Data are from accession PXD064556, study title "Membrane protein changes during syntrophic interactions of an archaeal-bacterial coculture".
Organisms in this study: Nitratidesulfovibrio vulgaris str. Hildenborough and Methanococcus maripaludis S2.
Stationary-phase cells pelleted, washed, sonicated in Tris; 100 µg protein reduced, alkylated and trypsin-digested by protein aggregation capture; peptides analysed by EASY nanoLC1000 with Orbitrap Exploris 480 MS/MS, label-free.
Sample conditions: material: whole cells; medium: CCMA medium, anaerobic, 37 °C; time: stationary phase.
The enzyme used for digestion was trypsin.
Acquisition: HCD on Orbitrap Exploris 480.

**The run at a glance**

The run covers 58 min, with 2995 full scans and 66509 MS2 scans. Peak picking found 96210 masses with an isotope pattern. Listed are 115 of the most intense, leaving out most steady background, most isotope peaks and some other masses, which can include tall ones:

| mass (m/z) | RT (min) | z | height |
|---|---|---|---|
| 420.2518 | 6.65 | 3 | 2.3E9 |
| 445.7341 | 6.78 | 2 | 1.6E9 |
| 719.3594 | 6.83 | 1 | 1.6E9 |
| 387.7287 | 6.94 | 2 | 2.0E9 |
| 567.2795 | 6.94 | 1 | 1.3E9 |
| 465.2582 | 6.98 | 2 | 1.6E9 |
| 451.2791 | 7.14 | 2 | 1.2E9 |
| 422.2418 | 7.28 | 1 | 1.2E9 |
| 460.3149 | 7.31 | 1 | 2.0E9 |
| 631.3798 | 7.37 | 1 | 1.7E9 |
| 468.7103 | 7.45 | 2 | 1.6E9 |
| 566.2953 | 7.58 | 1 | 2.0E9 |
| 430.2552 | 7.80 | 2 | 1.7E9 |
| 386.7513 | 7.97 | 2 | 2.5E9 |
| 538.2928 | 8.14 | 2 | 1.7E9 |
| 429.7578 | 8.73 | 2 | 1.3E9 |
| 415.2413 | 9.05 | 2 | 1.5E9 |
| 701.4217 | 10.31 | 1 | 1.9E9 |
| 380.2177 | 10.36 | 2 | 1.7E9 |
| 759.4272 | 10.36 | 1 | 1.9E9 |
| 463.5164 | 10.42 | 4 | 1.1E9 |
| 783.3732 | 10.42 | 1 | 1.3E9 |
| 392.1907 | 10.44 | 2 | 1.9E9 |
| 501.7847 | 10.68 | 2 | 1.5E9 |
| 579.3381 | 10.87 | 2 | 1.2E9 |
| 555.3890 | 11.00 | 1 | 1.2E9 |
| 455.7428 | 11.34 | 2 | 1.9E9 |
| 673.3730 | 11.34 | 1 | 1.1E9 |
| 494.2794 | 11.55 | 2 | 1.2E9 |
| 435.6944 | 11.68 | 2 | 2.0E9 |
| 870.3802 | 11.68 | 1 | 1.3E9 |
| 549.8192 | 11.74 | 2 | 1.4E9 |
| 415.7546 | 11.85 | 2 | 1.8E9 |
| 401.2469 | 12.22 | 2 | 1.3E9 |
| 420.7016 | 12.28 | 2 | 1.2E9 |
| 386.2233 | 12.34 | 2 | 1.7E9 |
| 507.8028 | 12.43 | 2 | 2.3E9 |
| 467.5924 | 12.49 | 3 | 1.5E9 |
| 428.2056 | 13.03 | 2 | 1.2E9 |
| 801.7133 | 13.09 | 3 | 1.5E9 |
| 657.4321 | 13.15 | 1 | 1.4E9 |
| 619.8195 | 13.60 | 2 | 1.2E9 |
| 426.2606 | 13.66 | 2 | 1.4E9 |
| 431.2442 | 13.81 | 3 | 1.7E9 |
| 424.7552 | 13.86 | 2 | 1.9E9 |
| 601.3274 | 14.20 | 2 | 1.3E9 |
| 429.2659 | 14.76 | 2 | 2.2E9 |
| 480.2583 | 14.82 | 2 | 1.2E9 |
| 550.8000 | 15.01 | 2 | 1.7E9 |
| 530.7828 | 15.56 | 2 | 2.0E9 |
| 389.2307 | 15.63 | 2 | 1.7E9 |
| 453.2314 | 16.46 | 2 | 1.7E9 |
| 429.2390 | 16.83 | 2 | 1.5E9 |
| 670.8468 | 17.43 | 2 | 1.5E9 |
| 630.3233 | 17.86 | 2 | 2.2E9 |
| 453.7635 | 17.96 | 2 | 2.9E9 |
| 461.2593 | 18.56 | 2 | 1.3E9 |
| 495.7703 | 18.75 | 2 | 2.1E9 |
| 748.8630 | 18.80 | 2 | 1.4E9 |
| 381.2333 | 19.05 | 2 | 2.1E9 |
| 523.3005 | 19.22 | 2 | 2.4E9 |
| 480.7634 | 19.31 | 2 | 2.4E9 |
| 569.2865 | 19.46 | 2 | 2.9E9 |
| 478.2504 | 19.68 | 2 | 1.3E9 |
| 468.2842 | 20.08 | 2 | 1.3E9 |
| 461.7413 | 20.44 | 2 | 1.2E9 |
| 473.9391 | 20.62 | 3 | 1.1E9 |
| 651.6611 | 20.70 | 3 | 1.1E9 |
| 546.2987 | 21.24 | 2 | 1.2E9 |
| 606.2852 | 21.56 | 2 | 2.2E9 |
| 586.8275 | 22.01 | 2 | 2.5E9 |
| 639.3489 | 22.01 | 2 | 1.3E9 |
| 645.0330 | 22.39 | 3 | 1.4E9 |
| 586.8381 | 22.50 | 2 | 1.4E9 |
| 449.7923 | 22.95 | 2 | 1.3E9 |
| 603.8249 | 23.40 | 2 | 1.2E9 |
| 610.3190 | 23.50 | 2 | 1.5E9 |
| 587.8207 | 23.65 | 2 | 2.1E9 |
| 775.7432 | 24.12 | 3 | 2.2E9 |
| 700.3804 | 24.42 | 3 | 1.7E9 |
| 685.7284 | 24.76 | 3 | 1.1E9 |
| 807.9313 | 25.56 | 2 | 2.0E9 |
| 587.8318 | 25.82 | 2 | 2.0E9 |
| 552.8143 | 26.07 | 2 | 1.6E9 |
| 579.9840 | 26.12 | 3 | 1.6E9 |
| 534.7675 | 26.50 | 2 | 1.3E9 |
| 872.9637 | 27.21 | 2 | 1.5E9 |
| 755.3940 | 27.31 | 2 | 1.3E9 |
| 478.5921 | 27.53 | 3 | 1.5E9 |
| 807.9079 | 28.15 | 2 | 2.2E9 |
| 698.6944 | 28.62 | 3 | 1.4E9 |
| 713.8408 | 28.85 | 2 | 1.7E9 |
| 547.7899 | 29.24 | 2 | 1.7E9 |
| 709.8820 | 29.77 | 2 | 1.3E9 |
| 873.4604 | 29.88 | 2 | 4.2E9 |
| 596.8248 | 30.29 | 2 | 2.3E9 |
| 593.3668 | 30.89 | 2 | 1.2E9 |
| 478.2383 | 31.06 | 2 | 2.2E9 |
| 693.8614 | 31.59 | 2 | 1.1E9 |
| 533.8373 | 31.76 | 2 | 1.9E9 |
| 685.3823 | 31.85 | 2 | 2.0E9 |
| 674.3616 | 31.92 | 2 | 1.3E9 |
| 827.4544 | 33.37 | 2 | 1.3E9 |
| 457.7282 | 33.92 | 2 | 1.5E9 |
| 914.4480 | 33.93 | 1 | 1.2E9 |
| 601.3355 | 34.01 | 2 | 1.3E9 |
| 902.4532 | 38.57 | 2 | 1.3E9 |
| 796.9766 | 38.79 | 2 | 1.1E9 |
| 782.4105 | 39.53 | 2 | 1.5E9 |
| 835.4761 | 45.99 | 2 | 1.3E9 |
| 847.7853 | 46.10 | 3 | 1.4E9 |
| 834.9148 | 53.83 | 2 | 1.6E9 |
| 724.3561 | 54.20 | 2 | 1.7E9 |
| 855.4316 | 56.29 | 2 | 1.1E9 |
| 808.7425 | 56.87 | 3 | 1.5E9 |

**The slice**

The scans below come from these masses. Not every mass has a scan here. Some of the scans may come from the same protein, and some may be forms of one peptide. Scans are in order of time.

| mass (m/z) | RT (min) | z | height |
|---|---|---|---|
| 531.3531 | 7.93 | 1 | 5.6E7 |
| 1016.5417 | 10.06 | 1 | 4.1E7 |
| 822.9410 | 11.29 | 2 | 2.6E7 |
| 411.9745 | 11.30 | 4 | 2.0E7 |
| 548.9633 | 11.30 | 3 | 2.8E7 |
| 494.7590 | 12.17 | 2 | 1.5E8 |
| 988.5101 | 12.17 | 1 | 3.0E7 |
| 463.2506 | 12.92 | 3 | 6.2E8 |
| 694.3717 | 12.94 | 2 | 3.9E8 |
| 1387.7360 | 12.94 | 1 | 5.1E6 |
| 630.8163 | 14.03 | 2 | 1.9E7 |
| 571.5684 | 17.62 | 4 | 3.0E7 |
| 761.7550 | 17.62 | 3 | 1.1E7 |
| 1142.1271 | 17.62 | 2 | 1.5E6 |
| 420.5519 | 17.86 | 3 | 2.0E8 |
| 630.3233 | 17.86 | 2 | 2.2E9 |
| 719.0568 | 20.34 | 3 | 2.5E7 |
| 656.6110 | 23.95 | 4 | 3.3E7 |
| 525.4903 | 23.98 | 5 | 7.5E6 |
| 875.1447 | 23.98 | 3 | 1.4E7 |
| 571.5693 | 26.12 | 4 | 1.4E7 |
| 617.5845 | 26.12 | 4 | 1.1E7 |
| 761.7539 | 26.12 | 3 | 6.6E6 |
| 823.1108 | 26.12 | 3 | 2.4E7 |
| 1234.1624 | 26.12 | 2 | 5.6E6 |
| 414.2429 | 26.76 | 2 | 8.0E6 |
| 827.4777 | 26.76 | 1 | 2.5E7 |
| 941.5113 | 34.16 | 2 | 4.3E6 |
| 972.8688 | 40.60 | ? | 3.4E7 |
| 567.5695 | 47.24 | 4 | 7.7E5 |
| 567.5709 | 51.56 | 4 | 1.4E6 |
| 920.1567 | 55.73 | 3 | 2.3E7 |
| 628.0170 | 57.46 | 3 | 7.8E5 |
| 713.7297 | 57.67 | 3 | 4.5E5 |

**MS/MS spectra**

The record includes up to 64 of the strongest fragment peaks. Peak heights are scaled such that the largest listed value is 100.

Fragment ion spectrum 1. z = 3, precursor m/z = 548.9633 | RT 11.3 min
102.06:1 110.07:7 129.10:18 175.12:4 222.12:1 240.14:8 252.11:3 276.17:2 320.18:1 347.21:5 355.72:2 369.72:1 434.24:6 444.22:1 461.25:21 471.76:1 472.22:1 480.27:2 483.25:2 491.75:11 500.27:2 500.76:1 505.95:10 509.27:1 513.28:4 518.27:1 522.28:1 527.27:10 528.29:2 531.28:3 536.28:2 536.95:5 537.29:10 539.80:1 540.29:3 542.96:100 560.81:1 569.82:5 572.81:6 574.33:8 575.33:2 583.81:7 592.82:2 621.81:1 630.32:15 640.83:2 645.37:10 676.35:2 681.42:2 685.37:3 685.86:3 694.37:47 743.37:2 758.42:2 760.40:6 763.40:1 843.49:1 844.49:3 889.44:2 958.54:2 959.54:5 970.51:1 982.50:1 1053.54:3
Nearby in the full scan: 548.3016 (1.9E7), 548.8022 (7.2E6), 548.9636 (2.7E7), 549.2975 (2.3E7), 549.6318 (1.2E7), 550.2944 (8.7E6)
Peak annotations: 102.06 is a1+; 175.12 is y1+; 222.12 is y4-H2O++; 240.14 is b2-H2O+; 276.17 is y2+; 320.18 is b5-H2O++; 347.21 is y3+; 369.72 is b6-H2O++; 434.24 is b7-H2O++; 444.22 is y4-NH3+; 461.25 is y4+; 491.75 is b8-H2O++; 500.76 is b8++; 505.95 is y13+++; 527.27 is b9-H2O++; 536.28 is b9++; 542.96 is parent-H2O+++; 572.81 is y10++; 574.33 is y5+; 583.81 is b10-H2O++; 592.82 is b10++; 621.81 is y11-NH3++; 630.32 is y11++; 640.83 is b11-H2O++; 645.37 is y6+; 676.35 is b12-H2O++; 685.37 is b12++; 685.86 is y12-NH3++; 694.37 is y12++; 743.37 is y7-NH3+; 758.42 is y13++; 760.40 is y7+; 889.44 is y8+; 970.51 is y9-H2O+; 982.50 is b8-H2O+; 1053.54 is b9-H2O+
Sequences that fit:
* EKKDRVEDALNATR, 0.99
Source protein: Chaperonin GroEL (groEL, Q72AL6, Nitratidesulfovibrio vulgaris)

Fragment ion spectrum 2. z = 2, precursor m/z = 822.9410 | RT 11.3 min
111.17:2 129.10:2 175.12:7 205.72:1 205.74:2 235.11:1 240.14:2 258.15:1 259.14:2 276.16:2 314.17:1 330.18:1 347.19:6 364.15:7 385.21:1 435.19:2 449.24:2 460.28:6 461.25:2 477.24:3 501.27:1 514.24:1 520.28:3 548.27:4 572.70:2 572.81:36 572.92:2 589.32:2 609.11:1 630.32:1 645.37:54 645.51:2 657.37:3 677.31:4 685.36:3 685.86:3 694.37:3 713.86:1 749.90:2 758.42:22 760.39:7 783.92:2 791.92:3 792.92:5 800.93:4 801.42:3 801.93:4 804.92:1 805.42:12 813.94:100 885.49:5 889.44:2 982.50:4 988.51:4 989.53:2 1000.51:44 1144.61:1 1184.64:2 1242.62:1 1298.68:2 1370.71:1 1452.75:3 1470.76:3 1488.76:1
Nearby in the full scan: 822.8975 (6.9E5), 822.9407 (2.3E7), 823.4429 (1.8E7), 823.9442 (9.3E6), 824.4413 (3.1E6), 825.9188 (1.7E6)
The same neutral mass as scan 1, in a different charge state and at about the same time. Recurring here: scan 1's y4+, y6+, y7+, y8+, y10++, y11++, y12++ and y13++.
Peak annotations: 175.12 is y1+; 240.14 is b2-H2O+; 258.15 is b2+; 259.14 is y2-NH3+; 330.18 is y3-NH3+; 461.25 is y4+; 501.27 is b4+; 572.81 is y10++; 630.32 is y11++; 645.37 is y6+; 657.37 is b5+; 685.36 is b12++; 685.86 is y12-NH3++; 694.37 is y12++; 749.90 is y13-NH3++; 758.42 is y13++; 760.39 is y7+; 813.94 is parent-H2O++; 885.49 is b7+; 889.44 is y8+; 982.50 is b8-H2O+; 988.51 is y9+; 1000.51 is b8+; 1144.61 is y10+; 1184.64 is b10+; 1242.62 is y11-NH3+; 1298.68 is b11+; 1370.71 is y12-NH3+; 1452.75 is b13-H2O+; 1470.76 is b13+
Sequences that fit:
* EKKDRVEDALNATR, 0.99
Source protein: Chaperonin GroEL (groEL, Q72AL6, Nitratidesulfovibrio vulgaris)

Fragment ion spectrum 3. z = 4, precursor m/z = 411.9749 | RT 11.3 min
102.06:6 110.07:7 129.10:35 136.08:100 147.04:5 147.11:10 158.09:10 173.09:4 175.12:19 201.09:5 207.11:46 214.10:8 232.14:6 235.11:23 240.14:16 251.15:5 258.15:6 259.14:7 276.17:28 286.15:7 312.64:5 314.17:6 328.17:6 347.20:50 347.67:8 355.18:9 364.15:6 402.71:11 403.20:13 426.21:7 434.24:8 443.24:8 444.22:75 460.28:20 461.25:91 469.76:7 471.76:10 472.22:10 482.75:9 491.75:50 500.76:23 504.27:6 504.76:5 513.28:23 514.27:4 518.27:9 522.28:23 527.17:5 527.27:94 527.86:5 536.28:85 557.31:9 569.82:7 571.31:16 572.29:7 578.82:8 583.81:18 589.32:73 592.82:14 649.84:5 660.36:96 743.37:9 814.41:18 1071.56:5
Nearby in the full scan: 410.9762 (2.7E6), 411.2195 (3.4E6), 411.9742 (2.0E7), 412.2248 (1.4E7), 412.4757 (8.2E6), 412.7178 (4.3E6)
Same neutral mass as scan 1, at another charge and at about the same time. Recurring here: that scan's b8++, b9++, b10++, y1+, y2+, y3+ and y4+.
Peak annotations: 102.06 is a1+; 158.09 is y1-NH3+; 173.09 is internal-AT; 175.12 is y1+; 240.14 is b2-H2O+; 258.15 is b2+; 259.14 is y2-NH3+; 276.17 is y2+; 347.20 is y3+; 434.24 is b7-H2O++; 443.24 is y4-H2O+; 444.22 is y4-NH3+; 461.25 is y4+; 491.75 is b8-H2O++; 500.76 is b8++; 527.27 is b9-H2O++; 536.28 is b9++; 557.31 is y5-NH3+; 583.81 is b10-H2O++; 592.82 is b10++; 649.84 is b11++; 743.37 is y7-NH3+
Sequences that fit:
* EKKDRVEDALNATR, 0.98
Source protein: Chaperonin GroEL (groEL, Q72AL6, Nitratidesulfovibrio vulgaris)
Probable second peptide in the scan: YAELAEK, 2+, precursor 412.22. Ions: 147.11 is y1+; 235.11 is b2+; 364.15 is b3+; 460.28 is y4+; 589.32 is y5+; 660.36 is y6+

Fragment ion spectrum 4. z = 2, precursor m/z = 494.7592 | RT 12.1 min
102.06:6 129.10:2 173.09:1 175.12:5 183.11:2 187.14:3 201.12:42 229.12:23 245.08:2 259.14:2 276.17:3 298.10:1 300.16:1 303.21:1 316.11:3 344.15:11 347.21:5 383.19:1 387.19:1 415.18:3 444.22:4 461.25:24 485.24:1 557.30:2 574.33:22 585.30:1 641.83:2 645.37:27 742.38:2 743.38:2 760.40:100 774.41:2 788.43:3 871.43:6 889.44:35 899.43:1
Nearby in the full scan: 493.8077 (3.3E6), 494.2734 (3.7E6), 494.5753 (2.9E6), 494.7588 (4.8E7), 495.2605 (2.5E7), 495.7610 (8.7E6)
Relative to scan 2, this peptide measures about 656.36 Da lighter. The peaks in common include that scan's y1+, y4+, y6+, y7+ and y8+. Shifted by that mass: scan 2's b7+ to 229.12 (b2+ here), b8+ to 344.15 (b3+ here).
Peak annotations: 102.06 is immonium E; 173.09 is internal-AT; 175.12 is y1+; 201.12 is a2+; 229.12 is b2+; 245.08 is internal-ED; 259.14 is y2-NH3+; 276.17 is y2+; 298.10 is internal-EDA-H2O; 300.16 is internal-DAL; 316.11 is internal-EDA; 344.15 is b3+; 347.21 is y3+; 387.19 is a4+; 415.18 is b4+; 444.22 is y4-NH3+; 461.25 is y4+; 574.33 is y5+; 645.37 is y6+; 743.38 is y7-NH3+; 760.40 is y7+; 871.43 is y8-H2O+; 889.44 is y8+
Sequences that fit:
* VEDALNATR, 0.99
Source protein: Chaperonin GroEL (groEL, Q72AL6, Nitratidesulfovibrio vulgaris)

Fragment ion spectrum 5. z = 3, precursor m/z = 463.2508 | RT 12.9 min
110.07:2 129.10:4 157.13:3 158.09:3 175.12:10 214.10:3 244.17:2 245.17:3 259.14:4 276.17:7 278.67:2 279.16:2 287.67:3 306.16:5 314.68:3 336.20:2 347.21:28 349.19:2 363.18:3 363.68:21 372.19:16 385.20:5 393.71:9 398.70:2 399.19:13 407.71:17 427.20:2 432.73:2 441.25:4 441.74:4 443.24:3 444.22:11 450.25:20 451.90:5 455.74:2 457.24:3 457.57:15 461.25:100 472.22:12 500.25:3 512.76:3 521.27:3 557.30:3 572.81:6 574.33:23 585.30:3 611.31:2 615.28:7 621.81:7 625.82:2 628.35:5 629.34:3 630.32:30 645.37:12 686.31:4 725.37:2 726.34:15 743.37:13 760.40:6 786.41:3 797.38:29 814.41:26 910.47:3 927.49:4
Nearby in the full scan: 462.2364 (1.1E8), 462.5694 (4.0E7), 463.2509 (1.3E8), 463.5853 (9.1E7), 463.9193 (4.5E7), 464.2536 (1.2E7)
Compared with scan 2, this peptide measures about 257.14 Da lighter. Shared peaks include scan 2's y1+, y4+, y6+, y7+, y10++ and y11++. Moved by the same mass: that scan's b7+ to 628.35 (b5+ here), b8+ to 743.37 (b6+ here), b10+ to 927.49 (b8+ here).
Peak annotations: 158.09 is y1-NH3+; 175.12 is y1+; 259.14 is y2-NH3+; 276.17 is y2+; 279.16 is y5-NH3++; 287.67 is y5++; 306.16 is b5-NH3++; 314.68 is b5++; 347.21 is y3+; 363.18 is b6-H2O++; 363.68 is b6-NH3++; 372.19 is b6++; 398.70 is b7-H2O++; 399.19 is b7-NH3++; 407.71 is b7++; 443.24 is y4-H2O+; 444.22 is y4-NH3+; 455.74 is b8-NH3++; 457.24 is parent-H2O+++; 457.57 is parent-NH3+++; 461.25 is y4+; 500.25 is internal-DRVE; 512.76 is b9-NH3++; 521.27 is b9++; 557.30 is y5-NH3+; 572.81 is y10++; 574.33 is y5+; 611.31 is b5-NH3+; 621.81 is y11-NH3++; 628.35 is b5+; 630.32 is y11++; 645.37 is y6+; 725.37 is b6-H2O+; 726.34 is b6-NH3+; 743.37 is b6+; 760.40 is y7+; 786.41 is a7+; 797.38 is b7-NH3+; 814.41 is b7+; 910.47 is b8-NH3+; 927.49 is b8+
Sequences that fit:
* KDRVEDALNATR, 0.99
Source protein: Chaperonin GroEL (groEL, Q72AL6, Nitratidesulfovibrio vulgaris)

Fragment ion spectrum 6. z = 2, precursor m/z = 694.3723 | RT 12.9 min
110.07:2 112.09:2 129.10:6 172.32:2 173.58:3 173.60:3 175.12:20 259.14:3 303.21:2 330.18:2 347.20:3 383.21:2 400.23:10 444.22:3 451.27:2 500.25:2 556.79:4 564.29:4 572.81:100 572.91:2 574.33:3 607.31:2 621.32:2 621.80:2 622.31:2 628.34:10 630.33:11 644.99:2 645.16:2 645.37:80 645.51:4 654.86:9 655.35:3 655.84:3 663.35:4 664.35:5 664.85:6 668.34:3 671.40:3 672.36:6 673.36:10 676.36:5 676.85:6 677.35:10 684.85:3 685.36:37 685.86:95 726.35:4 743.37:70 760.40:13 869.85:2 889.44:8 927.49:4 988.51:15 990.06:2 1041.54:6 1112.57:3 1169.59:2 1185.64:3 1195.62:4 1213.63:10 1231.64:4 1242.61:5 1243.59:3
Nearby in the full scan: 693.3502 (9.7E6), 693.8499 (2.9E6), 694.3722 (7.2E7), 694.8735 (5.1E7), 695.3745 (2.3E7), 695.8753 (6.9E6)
The same neutral mass as scan 5, at another charge and at about the same time. Shared peaks include that scan's b8+, y1+, y3+, y5+, y6+, y7+, y10++ and y11++.
Peak annotations: 112.09 is immonium R-NH3; 175.12 is y1+; 259.14 is y2-NH3+; 330.18 is y3-NH3+; 347.20 is y3+; 383.21 is b3-NH3+; 400.23 is b3+; 444.22 is y4-NH3+; 500.25 is internal-DRVE; 556.79 is b10++; 564.29 is y10-NH3++; 572.81 is y10++; 574.33 is y5+; 607.31 is b11++; 621.32 is y11-H2O++; 621.80 is y11-NH3++; 622.31 is y11-NH3++ isotope; 628.34 is b5+; 630.33 is y11++; 645.37 is y6+; 685.36 is parent-H2O++; 685.86 is parent-NH3++; 726.35 is b6-NH3+; 743.37 is b6+; 760.40 is y7+; 889.44 is y8+; 927.49 is b8+; 988.51 is y9+; 1041.54 is b9+; 1112.57 is b10+; 1195.62 is b11-H2O+; 1213.63 is b11+; 1242.61 is y11-NH3+
Sequences that fit:
* KDRVEDALNATR, 0.99
Source protein: Chaperonin GroEL (groEL, Q72AL6, Nitratidesulfovibrio vulgaris)

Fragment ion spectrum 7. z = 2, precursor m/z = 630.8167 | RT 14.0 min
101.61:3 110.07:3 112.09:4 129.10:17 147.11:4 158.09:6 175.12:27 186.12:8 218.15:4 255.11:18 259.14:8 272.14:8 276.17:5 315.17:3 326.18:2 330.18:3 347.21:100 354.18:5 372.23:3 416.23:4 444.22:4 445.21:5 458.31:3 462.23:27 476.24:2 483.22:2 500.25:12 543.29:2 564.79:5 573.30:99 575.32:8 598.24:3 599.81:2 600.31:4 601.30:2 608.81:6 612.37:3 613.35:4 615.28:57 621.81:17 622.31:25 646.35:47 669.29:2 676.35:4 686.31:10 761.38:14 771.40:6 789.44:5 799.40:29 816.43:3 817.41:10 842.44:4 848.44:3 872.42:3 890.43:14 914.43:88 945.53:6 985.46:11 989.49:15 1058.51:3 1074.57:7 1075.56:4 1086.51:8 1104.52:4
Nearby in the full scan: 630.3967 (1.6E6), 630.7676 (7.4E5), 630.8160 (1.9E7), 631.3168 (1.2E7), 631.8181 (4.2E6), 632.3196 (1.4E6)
Relative to scan 6, the neutral mass is about 127.11 Da lighter. Shared peaks include scan 6's y1+ and y3+. Moved by the same mass: that scan's b9+ to 914.43 (b8+ here), b10+ to 985.46 (b9+ here), b11+ to 1086.51 (b10+ here).
Peak annotations: 112.09 is immonium R-NH3; 158.09 is y1-NH3+; 175.12 is y1+; 255.11 is b2-NH3+; 259.14 is y2-NH3+; 272.14 is b2+; 276.17 is y2+; 315.17 is y6-NH3++; 330.18 is y3-NH3+; 347.21 is y3+; 354.18 is b3-NH3+; 444.22 is y4-H2O+; 445.21 is y4-NH3+; 462.23 is y4+; 483.22 is b4-NH3+; 500.25 is b4+; 564.79 is y10-NH3++; 573.30 is y10++; 575.32 is y5+; 615.28 is b5+; 621.81 is parent-H2O++; 622.31 is parent-NH3++; 646.35 is y6+; 669.29 is b6-NH3+; 686.31 is b6+; 761.38 is y7+; 771.40 is a7+; 799.40 is b7+; 872.42 is y8-H2O+; 890.43 is y8+; 914.43 is b8+; 985.46 is b9+; 989.49 is y9+; 1058.51 is a10+; 1086.51 is b10+
Sequences that fit:
* DRVEDALN(deam)ATR, 0.99
Source protein: Chaperonin GroEL (groEL, Q72AL6, Nitratidesulfovibrio vulgaris)

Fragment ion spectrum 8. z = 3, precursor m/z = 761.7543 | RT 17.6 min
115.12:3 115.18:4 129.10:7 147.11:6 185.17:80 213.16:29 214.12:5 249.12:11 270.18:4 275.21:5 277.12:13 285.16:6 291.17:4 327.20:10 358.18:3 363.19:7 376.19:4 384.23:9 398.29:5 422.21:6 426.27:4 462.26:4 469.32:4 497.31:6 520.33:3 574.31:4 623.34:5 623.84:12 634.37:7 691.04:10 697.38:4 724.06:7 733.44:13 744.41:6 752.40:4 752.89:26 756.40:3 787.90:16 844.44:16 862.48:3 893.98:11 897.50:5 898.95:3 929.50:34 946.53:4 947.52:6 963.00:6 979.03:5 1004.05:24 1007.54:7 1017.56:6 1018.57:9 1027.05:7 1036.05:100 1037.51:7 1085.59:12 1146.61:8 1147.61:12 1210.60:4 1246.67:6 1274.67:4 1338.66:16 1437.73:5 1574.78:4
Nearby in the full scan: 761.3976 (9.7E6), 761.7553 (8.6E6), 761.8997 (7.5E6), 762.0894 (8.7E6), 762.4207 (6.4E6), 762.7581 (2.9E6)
Peak annotations: 129.10 is y1-H2O+; 147.11 is y1+; 185.17 is a2+; 213.16 is b2+; 214.12 is internal-VGG; 270.18 is b3+; 275.21 is y2+; 285.16 is internal-GGVA; 327.20 is b4+; 426.27 is b5+; 469.32 is a6+; 497.31 is b6+; 691.04 is y20+++; 724.06 is y21+++; 787.90 is y14++; 844.44 is y15++; 893.98 is y16++; 897.50 is y17-CH4SO++; 929.50 is y17++; 979.03 is y18++; 1004.05 is y20-CH4SO++; 1007.54 is y19++; 1027.05 is y20-H2O++; 1036.05 is y20++; 1085.59 is y21++; 1210.60 is y10+; 1274.67 is y12-CH4SO+; 1338.66 is y12+; 1437.73 is y13+; 1574.78 is y14+
Sequences that fit:
* LVGGVAVIHVGAATETEM(ox)KEKK, 0.99
Source protein: Chaperonin GroEL (groEL, Q72AL6, Nitratidesulfovibrio vulgaris)
Probable second peptide in the scan: EFVEANEKIVSEK, 2+, precursor 761.40. Ions: 277.12 is b2+; 363.19 is y3+; 376.19 is b3+; 462.26 is y4+; 946.53 is y8+; 1017.56 is y9+; 1146.61 is y10+

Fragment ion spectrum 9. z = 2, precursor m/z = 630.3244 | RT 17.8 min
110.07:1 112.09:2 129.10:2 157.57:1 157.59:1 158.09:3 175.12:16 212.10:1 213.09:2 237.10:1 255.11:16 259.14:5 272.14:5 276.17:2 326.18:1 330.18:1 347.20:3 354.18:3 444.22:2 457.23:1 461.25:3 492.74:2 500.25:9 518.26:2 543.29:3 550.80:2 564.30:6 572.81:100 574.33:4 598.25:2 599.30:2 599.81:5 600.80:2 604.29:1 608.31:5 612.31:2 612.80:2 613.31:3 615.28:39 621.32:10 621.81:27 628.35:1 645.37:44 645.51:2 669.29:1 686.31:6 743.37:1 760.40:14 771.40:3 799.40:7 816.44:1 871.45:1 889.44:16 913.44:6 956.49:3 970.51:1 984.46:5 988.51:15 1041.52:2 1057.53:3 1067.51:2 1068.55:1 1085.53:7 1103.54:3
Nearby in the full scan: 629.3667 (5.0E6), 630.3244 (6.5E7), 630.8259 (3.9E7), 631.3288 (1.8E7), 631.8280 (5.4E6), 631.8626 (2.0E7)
Compared with scan 7, the neutral mass is about 0.98 Da lighter. Shared peaks include that scan's b2+, b4+, b5+, b6+, b7+, y1+, y2+ and y3+. Moved by the same mass: that scan's b8+ to 913.44, b10+ to 1085.53, y4+ to 461.25, y5+ to 574.33, y6+ to 645.37.
Peak annotations: 112.09 is immonium R-NH3; 158.09 is y1-NH3+; 175.12 is y1+; 255.11 is b2-NH3+; 259.14 is y2-NH3+; 272.14 is b2+; 276.17 is y2+; 330.18 is y3-NH3+; 347.20 is y3+; 354.18 is b3-NH3+; 444.22 is y4-NH3+; 457.23 is b8++; 461.25 is y4+; 492.74 is b9++; 500.25 is b4+; 564.30 is y10-NH3++; 572.81 is y10++; 574.33 is y5+; 598.25 is b5-NH3+; 615.28 is b5+; 621.32 is parent-H2O++; 621.81 is parent-NH3++; 645.37 is y6+; 669.29 is b6-NH3+; 686.31 is b6+; 743.37 is y7-NH3+; 760.40 is y7+; 771.40 is a7+; 799.40 is b7+; 889.44 is y8+; 913.44 is b8+; 988.51 is y9+; 1057.53 is a10+; 1067.51 is b10-H2O+; 1085.53 is b10+
Sequences that fit:
* DRVEDALNATR, 0.99
Source protein: Chaperonin GroEL (groEL, Q72AL6, Nitratidesulfovibrio vulgaris)

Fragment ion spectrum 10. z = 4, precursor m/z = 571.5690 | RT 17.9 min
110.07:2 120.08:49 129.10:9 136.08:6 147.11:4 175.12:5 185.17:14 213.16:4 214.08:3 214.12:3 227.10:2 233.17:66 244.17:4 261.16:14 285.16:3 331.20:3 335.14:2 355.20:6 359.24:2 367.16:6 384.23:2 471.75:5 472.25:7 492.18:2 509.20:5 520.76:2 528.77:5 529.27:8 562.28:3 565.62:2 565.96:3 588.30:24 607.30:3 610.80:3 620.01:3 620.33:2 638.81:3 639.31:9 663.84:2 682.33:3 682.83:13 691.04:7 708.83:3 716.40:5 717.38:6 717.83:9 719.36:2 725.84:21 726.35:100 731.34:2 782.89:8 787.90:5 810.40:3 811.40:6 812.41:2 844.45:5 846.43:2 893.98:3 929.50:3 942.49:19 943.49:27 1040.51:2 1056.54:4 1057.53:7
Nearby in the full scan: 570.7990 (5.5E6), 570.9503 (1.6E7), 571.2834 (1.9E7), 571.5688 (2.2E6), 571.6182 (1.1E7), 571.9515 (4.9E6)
Same neutral mass as scan 8, at another charge and at about the same time. Recurring here: scan 8's b2+, y1+, y14++, y15++, y16++, y17++ and y20+++.
Peak annotations: 110.07 is immonium H; 129.10 is y1-H2O+; 147.11 is y1+; 185.17 is a2+; 213.16 is b2+; 331.20 is y5-H2O++; 620.01 is y17+++; 691.04 is y20+++; 719.36 is y13++; 787.90 is y14++; 844.45 is y15++; 893.98 is y16++; 929.50 is y17++
Sequences that fit:
* LVGGVAVIHVGAATETEM(ox)KEKK, 0.90
Source protein: Chaperonin GroEL (groEL, Q72AL6, Nitratidesulfovibrio vulgaris)

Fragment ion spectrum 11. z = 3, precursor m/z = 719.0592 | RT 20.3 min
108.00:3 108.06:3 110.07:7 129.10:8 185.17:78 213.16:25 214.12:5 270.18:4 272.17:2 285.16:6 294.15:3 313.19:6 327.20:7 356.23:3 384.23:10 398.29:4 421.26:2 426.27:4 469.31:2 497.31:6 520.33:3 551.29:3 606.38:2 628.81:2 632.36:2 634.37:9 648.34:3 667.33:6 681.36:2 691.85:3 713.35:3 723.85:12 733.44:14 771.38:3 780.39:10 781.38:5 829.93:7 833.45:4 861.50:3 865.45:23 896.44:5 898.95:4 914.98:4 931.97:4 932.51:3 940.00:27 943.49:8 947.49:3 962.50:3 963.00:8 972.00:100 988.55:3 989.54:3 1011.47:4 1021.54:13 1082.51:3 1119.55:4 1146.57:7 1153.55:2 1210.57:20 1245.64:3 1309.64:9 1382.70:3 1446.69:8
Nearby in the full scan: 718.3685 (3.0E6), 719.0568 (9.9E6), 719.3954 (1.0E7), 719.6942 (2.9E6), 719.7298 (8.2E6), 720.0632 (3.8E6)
Relative to scan 8, this peptide measures about 128.09 Da lighter. Recurring here: that scan's b2+, b3+, b4+, b5+ and b6+. Shifted by that mass, divided by the ion's charge: scan 8's y10+ to 1082.51 (y9+ here), y12+ to 1210.57 (y11+ here), y13+ to 1309.64 (y12+ here), y14+ to 1446.69 (y13+ here), y14++ to 723.85 (y13++ here).
Peak annotations: 110.07 is immonium H; 129.10 is y1-H2O+; 185.17 is a2+; 213.16 is b2+; 214.12 is internal-VGG; 270.18 is b3+; 285.16 is internal-GGVA; 313.19 is internal-VGGV; 327.20 is b4+; 421.26 is internal-AVIH; 426.27 is b5+; 469.31 is a6+; 497.31 is b6+; 551.29 is y4+; 648.34 is y19+++; 681.36 is y20+++; 691.85 is y13-CH4SO++; 723.85 is y13++; 771.38 is y14-H2O++; 780.39 is y14++; 781.38 is y6+; 829.93 is y15++; 833.45 is y16-CH4SO++; 865.45 is y16++; 914.98 is y17++; 940.00 is y19-CH4SO++; 943.49 is y18++; 963.00 is y19-H2O++; 972.00 is y19++; 989.54 is y20-CH4SO++; 1011.47 is y8+; 1021.54 is y20++; 1082.51 is y9+; 1146.57 is y11-CH4SO+; 1153.55 is y10+; 1210.57 is y11+; 1245.64 is y12-CH4SO+; 1309.64 is y12+; 1382.70 is y13-CH4SO+; 1446.69 is y13+
Sequences that fit:
* LVGGVAVIHVGAATETEM(ox)KEK, 0.99
Source protein: Chaperonin GroEL (groEL, Q72AL6, Nitratidesulfovibrio vulgaris)

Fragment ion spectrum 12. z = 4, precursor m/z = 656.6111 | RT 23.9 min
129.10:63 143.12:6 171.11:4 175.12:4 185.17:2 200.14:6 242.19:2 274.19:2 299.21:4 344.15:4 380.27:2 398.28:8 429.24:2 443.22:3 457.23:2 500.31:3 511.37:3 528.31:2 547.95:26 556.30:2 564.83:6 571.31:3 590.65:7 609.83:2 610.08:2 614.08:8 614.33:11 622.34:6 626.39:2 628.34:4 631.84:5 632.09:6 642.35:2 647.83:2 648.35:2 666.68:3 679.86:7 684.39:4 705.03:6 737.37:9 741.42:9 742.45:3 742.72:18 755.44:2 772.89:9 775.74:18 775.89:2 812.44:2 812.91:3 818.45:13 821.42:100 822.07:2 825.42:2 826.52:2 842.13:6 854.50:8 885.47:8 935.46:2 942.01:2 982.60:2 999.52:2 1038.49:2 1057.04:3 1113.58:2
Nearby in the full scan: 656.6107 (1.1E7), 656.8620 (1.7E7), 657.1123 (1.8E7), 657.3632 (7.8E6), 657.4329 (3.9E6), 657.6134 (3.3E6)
Peak annotations: 143.12 is a2+; 171.11 is b2+; 175.12 is y1+; 200.14 is internal-AK; 242.19 is internal-IK; 299.21 is b3+; 344.15 is internal-LDD; 380.27 is b4-H2O+; 398.28 is b4+; 443.22 is internal-VLDD; 457.23 is internal-LDDI; 500.31 is y9++; 511.37 is b5+; 547.95 is y15+++; 564.83 is y10++; 590.65 is y16+++; 614.08 is y22++++; 614.33 is y22++++ isotope; 622.34 is y11++; 626.39 is b6+; 628.34 is y17+++; 631.84 is y23++++; 632.09 is y23++++ isotope; 666.68 is y18+++; 679.86 is y12++; 705.03 is y19+++; 737.37 is y13++; 741.42 is b7+; 742.72 is y20+++; 772.89 is y14++; 775.74 is y21+++; 812.91 is b15++; 818.45 is y22+++; 821.42 is y15++; 842.13 is y23+++; 854.50 is b8+; 885.47 is y16++; 942.01 is y17++; 982.60 is b9+; 999.52 is y18++; 1057.04 is y19++; 1113.58 is y20++
Sequences that fit:
* VAKVLDDIKPADDDETAGVNIIRR, 0.99
Source protein: Chaperonin GroEL (groEL, Q72AL6, Nitratidesulfovibrio vulgaris)

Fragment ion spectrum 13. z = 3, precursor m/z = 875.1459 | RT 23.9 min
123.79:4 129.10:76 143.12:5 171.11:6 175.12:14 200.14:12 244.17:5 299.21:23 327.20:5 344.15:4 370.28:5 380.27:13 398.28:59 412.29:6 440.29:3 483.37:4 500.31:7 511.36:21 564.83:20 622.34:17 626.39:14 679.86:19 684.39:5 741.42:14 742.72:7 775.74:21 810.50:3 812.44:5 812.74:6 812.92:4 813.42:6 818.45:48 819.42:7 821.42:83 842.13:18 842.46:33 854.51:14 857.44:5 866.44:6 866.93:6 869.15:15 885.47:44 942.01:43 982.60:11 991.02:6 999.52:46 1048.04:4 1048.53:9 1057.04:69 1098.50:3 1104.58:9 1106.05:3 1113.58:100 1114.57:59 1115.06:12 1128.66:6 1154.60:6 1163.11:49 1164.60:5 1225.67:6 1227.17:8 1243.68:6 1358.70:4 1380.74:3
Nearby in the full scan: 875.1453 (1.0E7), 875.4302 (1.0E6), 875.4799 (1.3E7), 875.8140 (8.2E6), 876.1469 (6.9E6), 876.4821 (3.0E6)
The same neutral mass as scan 12, in a different charge state and at about the same time. Recurring here: that scan's y15++, y16++, y17++, y18++, y19++, y20++, y21+++ and y22+++.
Peak annotations: 143.12 is a2+; 171.11 is b2+; 175.12 is y1+; 200.14 is internal-AK; 299.21 is b3+; 327.20 is internal-VNI; 344.15 is internal-LDD; 370.28 is a4+; 380.27 is b4-H2O+; 398.28 is b4+; 412.29 is internal-AKVL; 440.29 is internal-VNII; 483.37 is a5+; 500.31 is y9++; 511.36 is b5+; 564.83 is y10++; 622.34 is y11++; 626.39 is b6+; 679.86 is y12++; 741.42 is b7+; 775.74 is y21+++; 810.50 is y7-NH3+; 812.92 is b15++; 813.42 is b15++ isotope; 818.45 is y22+++; 821.42 is y15++; 854.51 is b8+; 869.15 is parent-H2O+++; 885.47 is y16++; 942.01 is y17++; 982.60 is b9+; 999.52 is y18++; 1048.53 is y19-NH3++; 1057.04 is y19++; 1104.58 is y20-H2O++; 1113.58 is y20++; 1128.66 is y10+; 1154.60 is y21-NH3++; 1163.11 is y21++; 1225.67 is y11-H2O+; 1227.17 is y22++; 1243.68 is y11+; 1358.70 is y12+; 1380.74 is b13+
Sequences that fit:
* VAKVLDDIKPADDDETAGVNIIRR, 0.99
Source protein: Chaperonin GroEL (groEL, Q72AL6, Nitratidesulfovibrio vulgaris)

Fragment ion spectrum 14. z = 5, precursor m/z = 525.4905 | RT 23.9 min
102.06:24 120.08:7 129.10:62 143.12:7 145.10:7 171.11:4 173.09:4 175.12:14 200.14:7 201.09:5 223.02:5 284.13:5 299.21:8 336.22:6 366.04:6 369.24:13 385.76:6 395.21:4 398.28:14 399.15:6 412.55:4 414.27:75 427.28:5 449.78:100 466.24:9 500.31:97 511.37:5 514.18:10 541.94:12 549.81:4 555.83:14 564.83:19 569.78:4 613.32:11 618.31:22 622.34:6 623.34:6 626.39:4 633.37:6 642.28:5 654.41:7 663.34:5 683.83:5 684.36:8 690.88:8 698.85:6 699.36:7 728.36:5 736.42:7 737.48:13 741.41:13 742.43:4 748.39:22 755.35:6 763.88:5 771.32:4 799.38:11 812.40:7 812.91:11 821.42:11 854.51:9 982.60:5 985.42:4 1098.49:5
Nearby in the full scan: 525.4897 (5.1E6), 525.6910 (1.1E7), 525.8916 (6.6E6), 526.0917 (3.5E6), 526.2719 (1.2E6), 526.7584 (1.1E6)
The same neutral mass as scan 13, in a different charge state and at about the same time. Recurring here: scan 13's b8+, b9+, b15++, y1+, y9++, y10++, y11++ and y15++.
Peak annotations: 102.06 is immonium E; 143.12 is a2+; 145.10 is internal-TA-CO; 171.11 is b2+; 173.09 is internal-TA; 175.12 is y1+; 200.14 is internal-AK; 284.13 is internal-PAD; 299.21 is b3+; 336.22 is y5++; 385.76 is y6++; 398.28 is b4+; 399.15 is internal-PADD; 414.27 is y7++; 427.28 is y3-NH3+; 449.78 is y8++; 500.31 is y9++; 511.37 is b5+; 514.18 is internal-PADDD; 555.83 is y10-H2O++; 564.83 is y10++; 622.34 is y11++; 626.39 is b6+; 633.37 is b12++; 654.41 is y5-NH3+; 690.88 is b13++; 741.41 is b7+; 748.39 is b14++; 763.88 is y14-H2O++; 812.91 is b15++; 821.42 is y15++; 854.51 is b8+; 982.60 is b9+
Sequences that fit:
* VAKVLDDIKPADDDETAGVNIIRR, 0.99
Source protein: Chaperonin GroEL (groEL, Q72AL6, Nitratidesulfovibrio vulgaris)

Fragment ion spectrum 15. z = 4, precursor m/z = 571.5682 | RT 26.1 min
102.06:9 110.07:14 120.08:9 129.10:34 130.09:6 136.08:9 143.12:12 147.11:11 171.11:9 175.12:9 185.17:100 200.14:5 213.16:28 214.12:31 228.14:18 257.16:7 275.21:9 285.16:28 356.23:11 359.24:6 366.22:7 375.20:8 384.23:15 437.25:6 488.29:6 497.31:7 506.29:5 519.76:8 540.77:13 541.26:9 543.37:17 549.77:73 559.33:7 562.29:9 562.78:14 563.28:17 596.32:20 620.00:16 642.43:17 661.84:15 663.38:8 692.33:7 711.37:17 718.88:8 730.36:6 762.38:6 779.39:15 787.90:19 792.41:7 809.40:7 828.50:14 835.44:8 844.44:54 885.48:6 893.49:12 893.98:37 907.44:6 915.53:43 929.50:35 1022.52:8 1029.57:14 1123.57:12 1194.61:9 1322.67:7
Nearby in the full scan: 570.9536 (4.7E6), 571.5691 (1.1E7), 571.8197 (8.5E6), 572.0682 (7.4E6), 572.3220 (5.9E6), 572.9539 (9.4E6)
The same neutral mass as scan 8, at another charge, but 8 min later. A modification may sit on another residue here, which would move the fragments between the two sites. Shared peaks include scan 8's b2+, b6+, y1+, y2+, y14++, y15++, y16++ and y17++.
Peak annotations: 102.06 is immonium E; 110.07 is immonium H; 129.10 is y1-H2O+; 130.09 is y1-NH3+; 143.12 is internal-VA-CO; 147.11 is y1+; 171.11 is internal-VA; 185.17 is a2+; 213.16 is b2+; 214.12 is internal-VGG; 228.14 is internal-GVA; 275.21 is y2+; 285.16 is internal-GGVA; 366.22 is internal-VIH(ox); 437.25 is internal-AVIH(ox); 497.31 is b6+; 562.29 is y9++; 596.32 is y16+++; 620.00 is y17+++; 661.84 is y12++; 663.38 is y5+; 711.37 is y13++; 779.39 is y14-NH3++; 787.90 is y14++; 835.44 is y15-H2O++; 844.44 is y15++; 893.49 is y7+; 893.98 is y16++; 929.50 is y17++; 1022.52 is y8+; 1123.57 is y9+; 1194.61 is y10+; 1322.67 is y12+
Sequences that fit:
* LVGGVAVIH(ox)VGAATETEMKEKK, 0.99
Source protein: Chaperonin GroEL (groEL, Q72AL6, Nitratidesulfovibrio vulgaris)

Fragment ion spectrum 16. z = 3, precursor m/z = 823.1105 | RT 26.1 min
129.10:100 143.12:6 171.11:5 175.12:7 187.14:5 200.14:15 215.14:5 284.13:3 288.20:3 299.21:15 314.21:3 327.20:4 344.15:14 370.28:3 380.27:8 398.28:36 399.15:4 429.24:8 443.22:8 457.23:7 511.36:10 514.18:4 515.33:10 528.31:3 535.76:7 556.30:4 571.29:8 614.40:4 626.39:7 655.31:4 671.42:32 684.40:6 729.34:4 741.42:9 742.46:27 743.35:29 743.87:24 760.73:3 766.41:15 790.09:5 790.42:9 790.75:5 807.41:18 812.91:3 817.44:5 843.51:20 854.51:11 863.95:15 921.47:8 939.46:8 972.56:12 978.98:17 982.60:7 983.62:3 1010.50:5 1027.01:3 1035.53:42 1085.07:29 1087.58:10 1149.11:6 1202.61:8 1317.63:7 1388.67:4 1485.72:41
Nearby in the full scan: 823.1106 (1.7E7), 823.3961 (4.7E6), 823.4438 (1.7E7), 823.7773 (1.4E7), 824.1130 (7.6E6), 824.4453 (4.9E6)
Compared with scan 12, the neutral mass is about 156.11 Da lighter. Recurring here: scan 12's b4+, b5+, b6+, b7+, b8+, b9+, b15++ and y1+. Moved by the same mass, divided by the ion's charge: that scan's y16++ to 807.41 (y15++ here), y17++ to 863.95 (y16++ here), y18++ to 921.47 (y17++ here), y19++ to 978.98 (y18++ here), y20++ to 1035.53 (y19++ here).
Peak annotations: 143.12 is a2+; 171.11 is b2+; 175.12 is y1+; 200.14 is internal-AK; 284.13 is internal-PAD; 288.20 is y2+; 299.21 is b3+; 327.20 is internal-VNI; 344.15 is internal-LDD; 370.28 is a4+; 380.27 is b4-H2O+; 398.28 is b4+; 399.15 is internal-PADD; 443.22 is internal-VLDD; 457.23 is internal-LDDI; 511.36 is b5+; 514.18 is internal-PADDD; 515.33 is y4+; 614.40 is y5+; 626.39 is b6+; 671.42 is y6+; 741.42 is b7+; 742.46 is y7+; 766.41 is y21+++; 790.09 is y22+++; 790.42 is y22+++ isotope; 807.41 is y15++; 812.91 is b15++; 817.44 is parent-NH3+++; 843.51 is y8+; 854.51 is b8+; 863.95 is y16++; 921.47 is y17++; 972.56 is y9+; 978.98 is y18++; 982.60 is b9+; 1027.01 is y19-NH3++; 1035.53 is y19++; 1085.07 is y20++; 1087.58 is y10+; 1149.11 is y21++; 1202.61 is y11+; 1317.63 is y12+; 1388.67 is y13+; 1485.72 is y14+
Sequences that fit:
* VAKVLDDIKPADDDETAGVNIIR, 0.99
Source protein: Chaperonin GroEL (groEL, Q72AL6, Nitratidesulfovibrio vulgaris)

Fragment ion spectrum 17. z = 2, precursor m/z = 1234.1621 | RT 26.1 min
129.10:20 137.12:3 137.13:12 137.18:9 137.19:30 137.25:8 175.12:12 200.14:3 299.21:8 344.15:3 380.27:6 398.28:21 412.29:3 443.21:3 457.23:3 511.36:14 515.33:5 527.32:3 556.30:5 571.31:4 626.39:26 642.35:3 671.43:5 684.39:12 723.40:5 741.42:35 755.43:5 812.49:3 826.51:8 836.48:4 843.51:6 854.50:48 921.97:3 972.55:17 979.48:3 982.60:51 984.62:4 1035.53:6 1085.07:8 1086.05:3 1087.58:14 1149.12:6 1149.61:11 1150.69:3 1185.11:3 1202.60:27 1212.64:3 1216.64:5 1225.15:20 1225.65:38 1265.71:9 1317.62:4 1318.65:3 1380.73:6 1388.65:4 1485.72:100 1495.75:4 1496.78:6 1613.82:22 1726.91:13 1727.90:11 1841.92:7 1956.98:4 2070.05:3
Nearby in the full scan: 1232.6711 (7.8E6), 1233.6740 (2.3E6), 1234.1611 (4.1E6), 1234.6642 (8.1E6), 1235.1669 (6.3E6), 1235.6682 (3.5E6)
Same neutral mass as scan 16, in a different charge state and at about the same time. The peaks in common include that scan's y10+, y11+, y12+, y13+, y14+, y19++, y20++ and y21++.
Peak annotations: 175.12 is y1+; 200.14 is internal-AK; 299.21 is b3+; 344.15 is internal-LDD; 380.27 is b4-H2O+; 398.28 is b4+; 412.29 is internal-AKVL; 443.21 is internal-VLDD; 457.23 is internal-LDDI; 511.36 is b5+; 515.33 is y4+; 626.39 is b6+; 671.43 is y6+; 723.40 is b7-H2O+; 741.42 is b7+; 826.51 is a8+; 836.48 is b8-H2O+; 843.51 is y8+; 854.50 is b8+; 972.55 is y9+; 982.60 is b9+; 1035.53 is y19++; 1085.07 is y20++; 1087.58 is y10+; 1149.12 is y21++; 1150.69 is b11+; 1202.60 is y11+; 1225.15 is parent-H2O++; 1225.65 is parent-NH3++; 1265.71 is b12+; 1317.62 is y12+; 1380.73 is b13+; 1388.65 is y13+; 1485.72 is y14+; 1495.75 is b14+; 1613.82 is y15+; 1726.91 is y16+; 1841.92 is y17+; 1956.98 is y18+; 2070.05 is y19+
Sequences that fit:
* VAKVLDDIKPADDDETAGVNIIR, 0.99
Source protein: Chaperonin GroEL (groEL, Q72AL6, Nitratidesulfovibrio vulgaris)

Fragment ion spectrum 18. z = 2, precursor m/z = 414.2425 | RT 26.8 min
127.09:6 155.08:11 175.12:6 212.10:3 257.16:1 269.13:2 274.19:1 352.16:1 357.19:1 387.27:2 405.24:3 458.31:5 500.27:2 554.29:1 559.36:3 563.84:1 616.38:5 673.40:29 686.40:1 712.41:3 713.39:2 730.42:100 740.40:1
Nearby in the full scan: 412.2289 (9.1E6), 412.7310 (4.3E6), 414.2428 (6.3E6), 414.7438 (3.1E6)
Peak annotations: 127.09 is a2+; 155.08 is b2+; 175.12 is y1+; 212.10 is b3+; 257.16 is y2-NH3+; 269.13 is b4+; 274.19 is y2+; 352.16 is b5-H2O+; 387.27 is y3+; 405.24 is parent-H2O++; 458.31 is y4+; 554.29 is b7+; 559.36 is y5+; 616.38 is y6+; 673.40 is y7+; 712.41 is y8-H2O+; 713.39 is y8-NH3+; 730.42 is y8+
Sequences that fit:
* PGGGTALVR, 0.99
Source protein: Chaperonin GroEL (groEL, Q72AL6, Nitratidesulfovibrio vulgaris)

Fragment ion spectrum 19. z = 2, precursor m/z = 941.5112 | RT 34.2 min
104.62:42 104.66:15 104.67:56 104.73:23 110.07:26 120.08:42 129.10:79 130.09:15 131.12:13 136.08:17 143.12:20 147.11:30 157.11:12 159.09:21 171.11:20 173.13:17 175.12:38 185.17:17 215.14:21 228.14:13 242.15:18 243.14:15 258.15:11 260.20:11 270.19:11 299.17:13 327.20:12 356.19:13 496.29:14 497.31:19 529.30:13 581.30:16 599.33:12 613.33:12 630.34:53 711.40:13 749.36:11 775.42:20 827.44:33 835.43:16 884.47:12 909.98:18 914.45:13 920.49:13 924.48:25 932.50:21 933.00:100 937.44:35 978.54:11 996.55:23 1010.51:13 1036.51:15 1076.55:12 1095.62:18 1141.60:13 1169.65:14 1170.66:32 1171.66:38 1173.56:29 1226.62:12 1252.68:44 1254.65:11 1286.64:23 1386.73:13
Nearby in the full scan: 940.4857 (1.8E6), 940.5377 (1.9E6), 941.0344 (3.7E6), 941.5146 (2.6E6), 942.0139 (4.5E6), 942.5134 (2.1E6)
Compared with scan 11, this peptide measures about 273.15 Da lighter. The peaks in common include scan 11's b4+ and b6+. Moved by the same mass, divided by the ion's charge: scan 11's y11+ to 937.44 (y9+ here), y12+ to 1036.51 (y10+ here), y13+ to 1173.56 (y11+ here), y19++ to 835.43 (y17++ here).
Peak annotations: 110.07 is immonium H; 129.10 is y1-H2O+; 130.09 is y1-NH3+; 147.11 is y1+; 185.17 is a2+; 228.14 is internal-GVA; 299.17 is internal-VGAA; 327.20 is b4+; 497.31 is b6+; 835.43 is y17++; 932.50 is parent-H2O++; 933.00 is parent-NH3++; 937.44 is y9+; 1036.51 is y10+; 1173.56 is y11+; 1286.64 is y12+
Sequences that fit:
* LVGGVAVIHVGAATETEMK, 0.90
Source protein: Chaperonin GroEL (groEL, Q72AL6, Nitratidesulfovibrio vulgaris)

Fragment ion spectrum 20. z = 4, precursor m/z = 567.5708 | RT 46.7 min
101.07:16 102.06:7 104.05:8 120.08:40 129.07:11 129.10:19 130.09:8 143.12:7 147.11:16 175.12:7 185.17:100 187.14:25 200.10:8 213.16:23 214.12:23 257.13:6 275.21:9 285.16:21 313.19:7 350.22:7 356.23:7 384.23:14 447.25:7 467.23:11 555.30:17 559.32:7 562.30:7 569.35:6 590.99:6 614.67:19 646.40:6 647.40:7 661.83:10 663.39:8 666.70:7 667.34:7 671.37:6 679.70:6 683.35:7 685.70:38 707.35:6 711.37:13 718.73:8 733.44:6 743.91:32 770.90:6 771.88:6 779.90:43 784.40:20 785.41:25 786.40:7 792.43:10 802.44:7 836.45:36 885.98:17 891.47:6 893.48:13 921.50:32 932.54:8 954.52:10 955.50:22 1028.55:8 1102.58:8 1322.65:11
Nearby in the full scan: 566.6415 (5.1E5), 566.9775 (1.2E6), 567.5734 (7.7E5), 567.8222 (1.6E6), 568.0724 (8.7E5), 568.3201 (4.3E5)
Relative to scan 8, the neutral mass is about 15.99 Da lighter. The peaks in common include that scan's b2+, y1+ and y2+. Shifted by that mass, divided by the ion's charge: scan 8's y14++ to 779.90, y15++ to 836.45, y16++ to 885.98, y17++ to 921.50, y20+++ to 685.70.
Peak annotations: 101.07 is internal-GA-CO; 102.06 is immonium E; 104.05 is immonium M; 129.07 is internal-GA; 129.10 is y1-H2O+; 130.09 is y1-NH3+; 147.11 is y1+; 185.17 is a2+; 200.10 is internal-GAA; 213.16 is b2+; 214.12 is internal-VGG; 275.21 is y2+; 285.16 is internal-GGVA; 313.19 is internal-VGGV; 350.22 is internal-VIH; 447.25 is y7++; 562.30 is y9++; 590.99 is y16+++; 614.67 is y17+++; 661.83 is y12++; 663.39 is y5+; 666.70 is y19+++; 685.70 is y20+++; 711.37 is y13++; 718.73 is y21+++; 770.90 is y14-H2O++; 779.90 is y14++; 792.43 is y6+; 836.45 is y15++; 885.98 is y16++; 893.48 is y7+; 921.50 is y17++
Sequences that fit:
* LVGGVAVIHVGAATETEMKEKK, 0.99
Source protein: Chaperonin GroEL (groEL, Q72AL6, Nitratidesulfovibrio vulgaris)

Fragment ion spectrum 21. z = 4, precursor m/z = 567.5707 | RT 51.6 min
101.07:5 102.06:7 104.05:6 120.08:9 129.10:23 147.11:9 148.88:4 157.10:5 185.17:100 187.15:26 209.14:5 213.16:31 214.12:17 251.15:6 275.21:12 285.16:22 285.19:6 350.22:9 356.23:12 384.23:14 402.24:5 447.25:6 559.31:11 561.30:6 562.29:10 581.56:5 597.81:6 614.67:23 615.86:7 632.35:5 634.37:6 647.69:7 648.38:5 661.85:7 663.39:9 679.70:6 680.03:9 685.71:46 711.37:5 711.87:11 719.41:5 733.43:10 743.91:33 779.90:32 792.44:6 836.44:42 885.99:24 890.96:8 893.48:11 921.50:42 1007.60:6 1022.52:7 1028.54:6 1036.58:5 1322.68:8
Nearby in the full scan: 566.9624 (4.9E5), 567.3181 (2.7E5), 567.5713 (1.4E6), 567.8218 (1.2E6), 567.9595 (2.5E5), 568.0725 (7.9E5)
Same precursor as scan 20, but 5 min later. Shared peaks include scan 20's y12++, y13++, y14++, y15++, y16++, y17++, y17+++ and y20+++.
Peak annotations: 102.06 is immonium E; 104.05 is immonium M; 129.10 is y1-H2O+; 147.11 is y1+; 157.10 is internal-VG; 185.17 is a2+; 213.16 is b2+; 214.12 is internal-VGG; 251.15 is internal-IH; 275.21 is y2+; 285.16 is internal-GGVA; 350.22 is internal-VIH; 447.25 is y7++; 562.29 is y9++; 597.81 is y10++; 614.67 is y17+++; 647.69 is y18+++; 661.85 is y12++; 663.39 is y5+; 685.71 is y20+++; 711.37 is y13++; 779.90 is y14++; 792.44 is y6+; 836.44 is y15++; 885.99 is y16++; 893.48 is y7+; 921.50 is y17++; 1022.52 is y8+; 1322.68 is y12+
Sequences that fit:
* LVGGVAVIHVGAATETEMKEKK, 0.99
Source protein: Chaperonin GroEL (groEL, Q72AL6, Nitratidesulfovibrio vulgaris)

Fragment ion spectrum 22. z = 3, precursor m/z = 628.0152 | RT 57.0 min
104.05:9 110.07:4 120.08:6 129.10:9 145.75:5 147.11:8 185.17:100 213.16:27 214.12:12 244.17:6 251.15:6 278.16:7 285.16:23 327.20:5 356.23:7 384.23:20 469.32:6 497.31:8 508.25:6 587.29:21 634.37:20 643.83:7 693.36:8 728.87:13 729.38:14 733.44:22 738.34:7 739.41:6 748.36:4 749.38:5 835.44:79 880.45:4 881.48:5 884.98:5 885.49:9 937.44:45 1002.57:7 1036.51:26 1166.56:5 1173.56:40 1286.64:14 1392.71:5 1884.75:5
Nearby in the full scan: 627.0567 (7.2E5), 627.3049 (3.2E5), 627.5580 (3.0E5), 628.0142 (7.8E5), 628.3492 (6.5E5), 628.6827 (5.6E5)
The same neutral mass as scan 19, at another charge, but 23 min later. Shared peaks include that scan's b4+, b6+, y1+, y9+, y10+, y11+, y12+ and y17++.
Peak annotations: 104.05 is immonium M; 110.07 is immonium H; 129.10 is y1-H2O+; 147.11 is y1+; 185.17 is a2+; 213.16 is b2+; 214.12 is internal-VGG; 251.15 is internal-IH; 278.16 is y2+; 285.16 is internal-GGVA; 327.20 is b4+; 469.32 is a6+; 497.31 is b6+; 508.25 is y4+; 587.29 is y11++; 643.83 is y12++; 693.36 is y13++; 728.87 is y14++; 729.38 is y14++ isotope; 738.34 is y6+; 835.44 is y17++; 937.44 is y9+; 1036.51 is y10+; 1173.56 is y11+; 1286.64 is y12+
Sequences that fit:
* LVGGVAVIHVGAATETEMK, 0.99
Source protein: Chaperonin GroEL (groEL, Q72AL6, Nitratidesulfovibrio vulgaris)

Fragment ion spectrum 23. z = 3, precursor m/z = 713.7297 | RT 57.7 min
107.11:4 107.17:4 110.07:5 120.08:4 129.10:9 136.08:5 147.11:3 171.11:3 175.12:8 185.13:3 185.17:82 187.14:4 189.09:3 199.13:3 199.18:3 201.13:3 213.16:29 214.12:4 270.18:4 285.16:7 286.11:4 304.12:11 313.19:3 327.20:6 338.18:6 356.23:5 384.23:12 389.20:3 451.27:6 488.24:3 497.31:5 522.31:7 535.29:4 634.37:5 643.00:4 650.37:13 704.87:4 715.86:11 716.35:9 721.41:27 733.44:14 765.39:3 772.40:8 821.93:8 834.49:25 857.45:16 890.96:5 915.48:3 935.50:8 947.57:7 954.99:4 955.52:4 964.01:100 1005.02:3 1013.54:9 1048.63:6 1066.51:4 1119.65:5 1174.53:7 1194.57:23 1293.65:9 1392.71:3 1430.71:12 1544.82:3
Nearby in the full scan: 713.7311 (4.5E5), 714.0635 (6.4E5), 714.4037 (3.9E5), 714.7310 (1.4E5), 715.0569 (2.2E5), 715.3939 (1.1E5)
Compared with scan 11, this peptide measures about 15.99 Da lighter. The peaks in common include that scan's b2+, b3+, b4+ and b6+. Moved by the same mass: that scan's y4+ to 535.29, y6+ to 765.39, y9+ to 1066.51, y11+ to 1194.57, y12+ to 1293.65.
Peak annotations: 110.07 is immonium H; 129.10 is y1-H2O+; 147.11 is y1+; 171.11 is internal-VA; 185.17 is a2+; 213.16 is b2+; 214.12 is internal-VGG; 270.18 is b3+; 285.16 is internal-GGVA; 313.19 is internal-VGGV; 327.20 is b4+; 497.31 is b6+; 535.29 is y4+; 643.00 is y19+++; 715.86 is y13++; 765.39 is y6+; 772.40 is y14++; 821.93 is y15++; 857.45 is y16++; 935.50 is y18++; 954.99 is y19-H2O++; 964.01 is y19++; 1005.02 is y20-NH3++; 1013.54 is y20++; 1066.51 is y9+; 1194.57 is y11+; 1293.65 is y12+; 1430.71 is y13+
Sequences that fit:
* LVGGVAVIHVGAATETEMKEK, 0.99
Source protein: Chaperonin GroEL (groEL, Q72AL6, Nitratidesulfovibrio vulgaris)

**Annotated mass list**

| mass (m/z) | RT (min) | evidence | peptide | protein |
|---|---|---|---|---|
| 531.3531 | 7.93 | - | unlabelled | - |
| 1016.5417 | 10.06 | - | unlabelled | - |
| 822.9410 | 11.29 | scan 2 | EKKDRVEDALNATR | groEL |
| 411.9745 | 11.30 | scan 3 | EKKDRVEDALNATR | groEL |
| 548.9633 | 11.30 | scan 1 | EKKDRVEDALNATR | groEL |
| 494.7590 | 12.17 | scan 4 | VEDALNATR | groEL |
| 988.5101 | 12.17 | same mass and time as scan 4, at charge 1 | VEDALNATR | groEL |
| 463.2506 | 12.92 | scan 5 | KDRVEDALNATR | groEL |
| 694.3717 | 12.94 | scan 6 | KDRVEDALNATR | groEL |
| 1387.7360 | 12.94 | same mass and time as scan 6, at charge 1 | KDRVEDALNATR | groEL |
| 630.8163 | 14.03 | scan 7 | DRVEDALN(deam)ATR | groEL |
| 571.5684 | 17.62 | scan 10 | LVGGVAVIHVGAATETEM(ox)KEKK | groEL |
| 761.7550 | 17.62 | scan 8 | LVGGVAVIHVGAATETEM(ox)KEKK | groEL |
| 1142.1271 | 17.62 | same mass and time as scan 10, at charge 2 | LVGGVAVIHVGAATETEM(ox)KEKK | groEL |
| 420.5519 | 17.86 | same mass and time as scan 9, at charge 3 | DRVEDALNATR | groEL |
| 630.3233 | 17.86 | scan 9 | DRVEDALNATR | groEL |
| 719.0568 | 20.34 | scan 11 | LVGGVAVIHVGAATETEM(ox)KEK | groEL |
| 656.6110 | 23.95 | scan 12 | VAKVLDDIKPADDDETAGVNIIRR | groEL |
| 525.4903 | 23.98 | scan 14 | VAKVLDDIKPADDDETAGVNIIRR | groEL |
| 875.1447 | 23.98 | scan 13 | VAKVLDDIKPADDDETAGVNIIRR | groEL |
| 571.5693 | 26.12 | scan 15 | LVGGVAVIH(ox)VGAATETEMKEKK | groEL |
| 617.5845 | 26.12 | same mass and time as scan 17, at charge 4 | VAKVLDDIKPADDDETAGVNIIR | groEL |
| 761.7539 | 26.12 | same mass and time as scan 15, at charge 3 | LVGGVAVIH(ox)VGAATETEMKEKK | groEL |
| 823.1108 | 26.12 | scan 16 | VAKVLDDIKPADDDETAGVNIIR | groEL |
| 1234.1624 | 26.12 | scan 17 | VAKVLDDIKPADDDETAGVNIIR | groEL |
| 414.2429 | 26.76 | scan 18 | PGGGTALVR | groEL |
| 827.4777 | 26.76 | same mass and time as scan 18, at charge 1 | PGGGTALVR | groEL |
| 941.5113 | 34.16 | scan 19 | LVGGVAVIHVGAATETEMK | groEL |
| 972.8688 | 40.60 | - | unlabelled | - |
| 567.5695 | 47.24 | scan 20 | LVGGVAVIHVGAATETEMKEKK | groEL |
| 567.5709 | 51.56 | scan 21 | LVGGVAVIHVGAATETEMKEKK | groEL |
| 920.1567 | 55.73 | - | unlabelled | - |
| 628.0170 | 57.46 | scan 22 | LVGGVAVIHVGAATETEMK | groEL |
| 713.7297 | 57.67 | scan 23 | LVGGVAVIHVGAATETEMKEK | groEL |

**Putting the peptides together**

- Scans 1, 2, 3, 4, 5, 6, 7, 8, 9, 10, 11, 12, 13, 14, 15, 16, 17, 18, 19, 20, 21, 22 and 23: 10 peptides of Chaperonin GroEL (groEL, Q72AL6, Nitratidesulfovibrio vulgaris). These scans cover residues 372-404 and 413-445 of its 547 residues.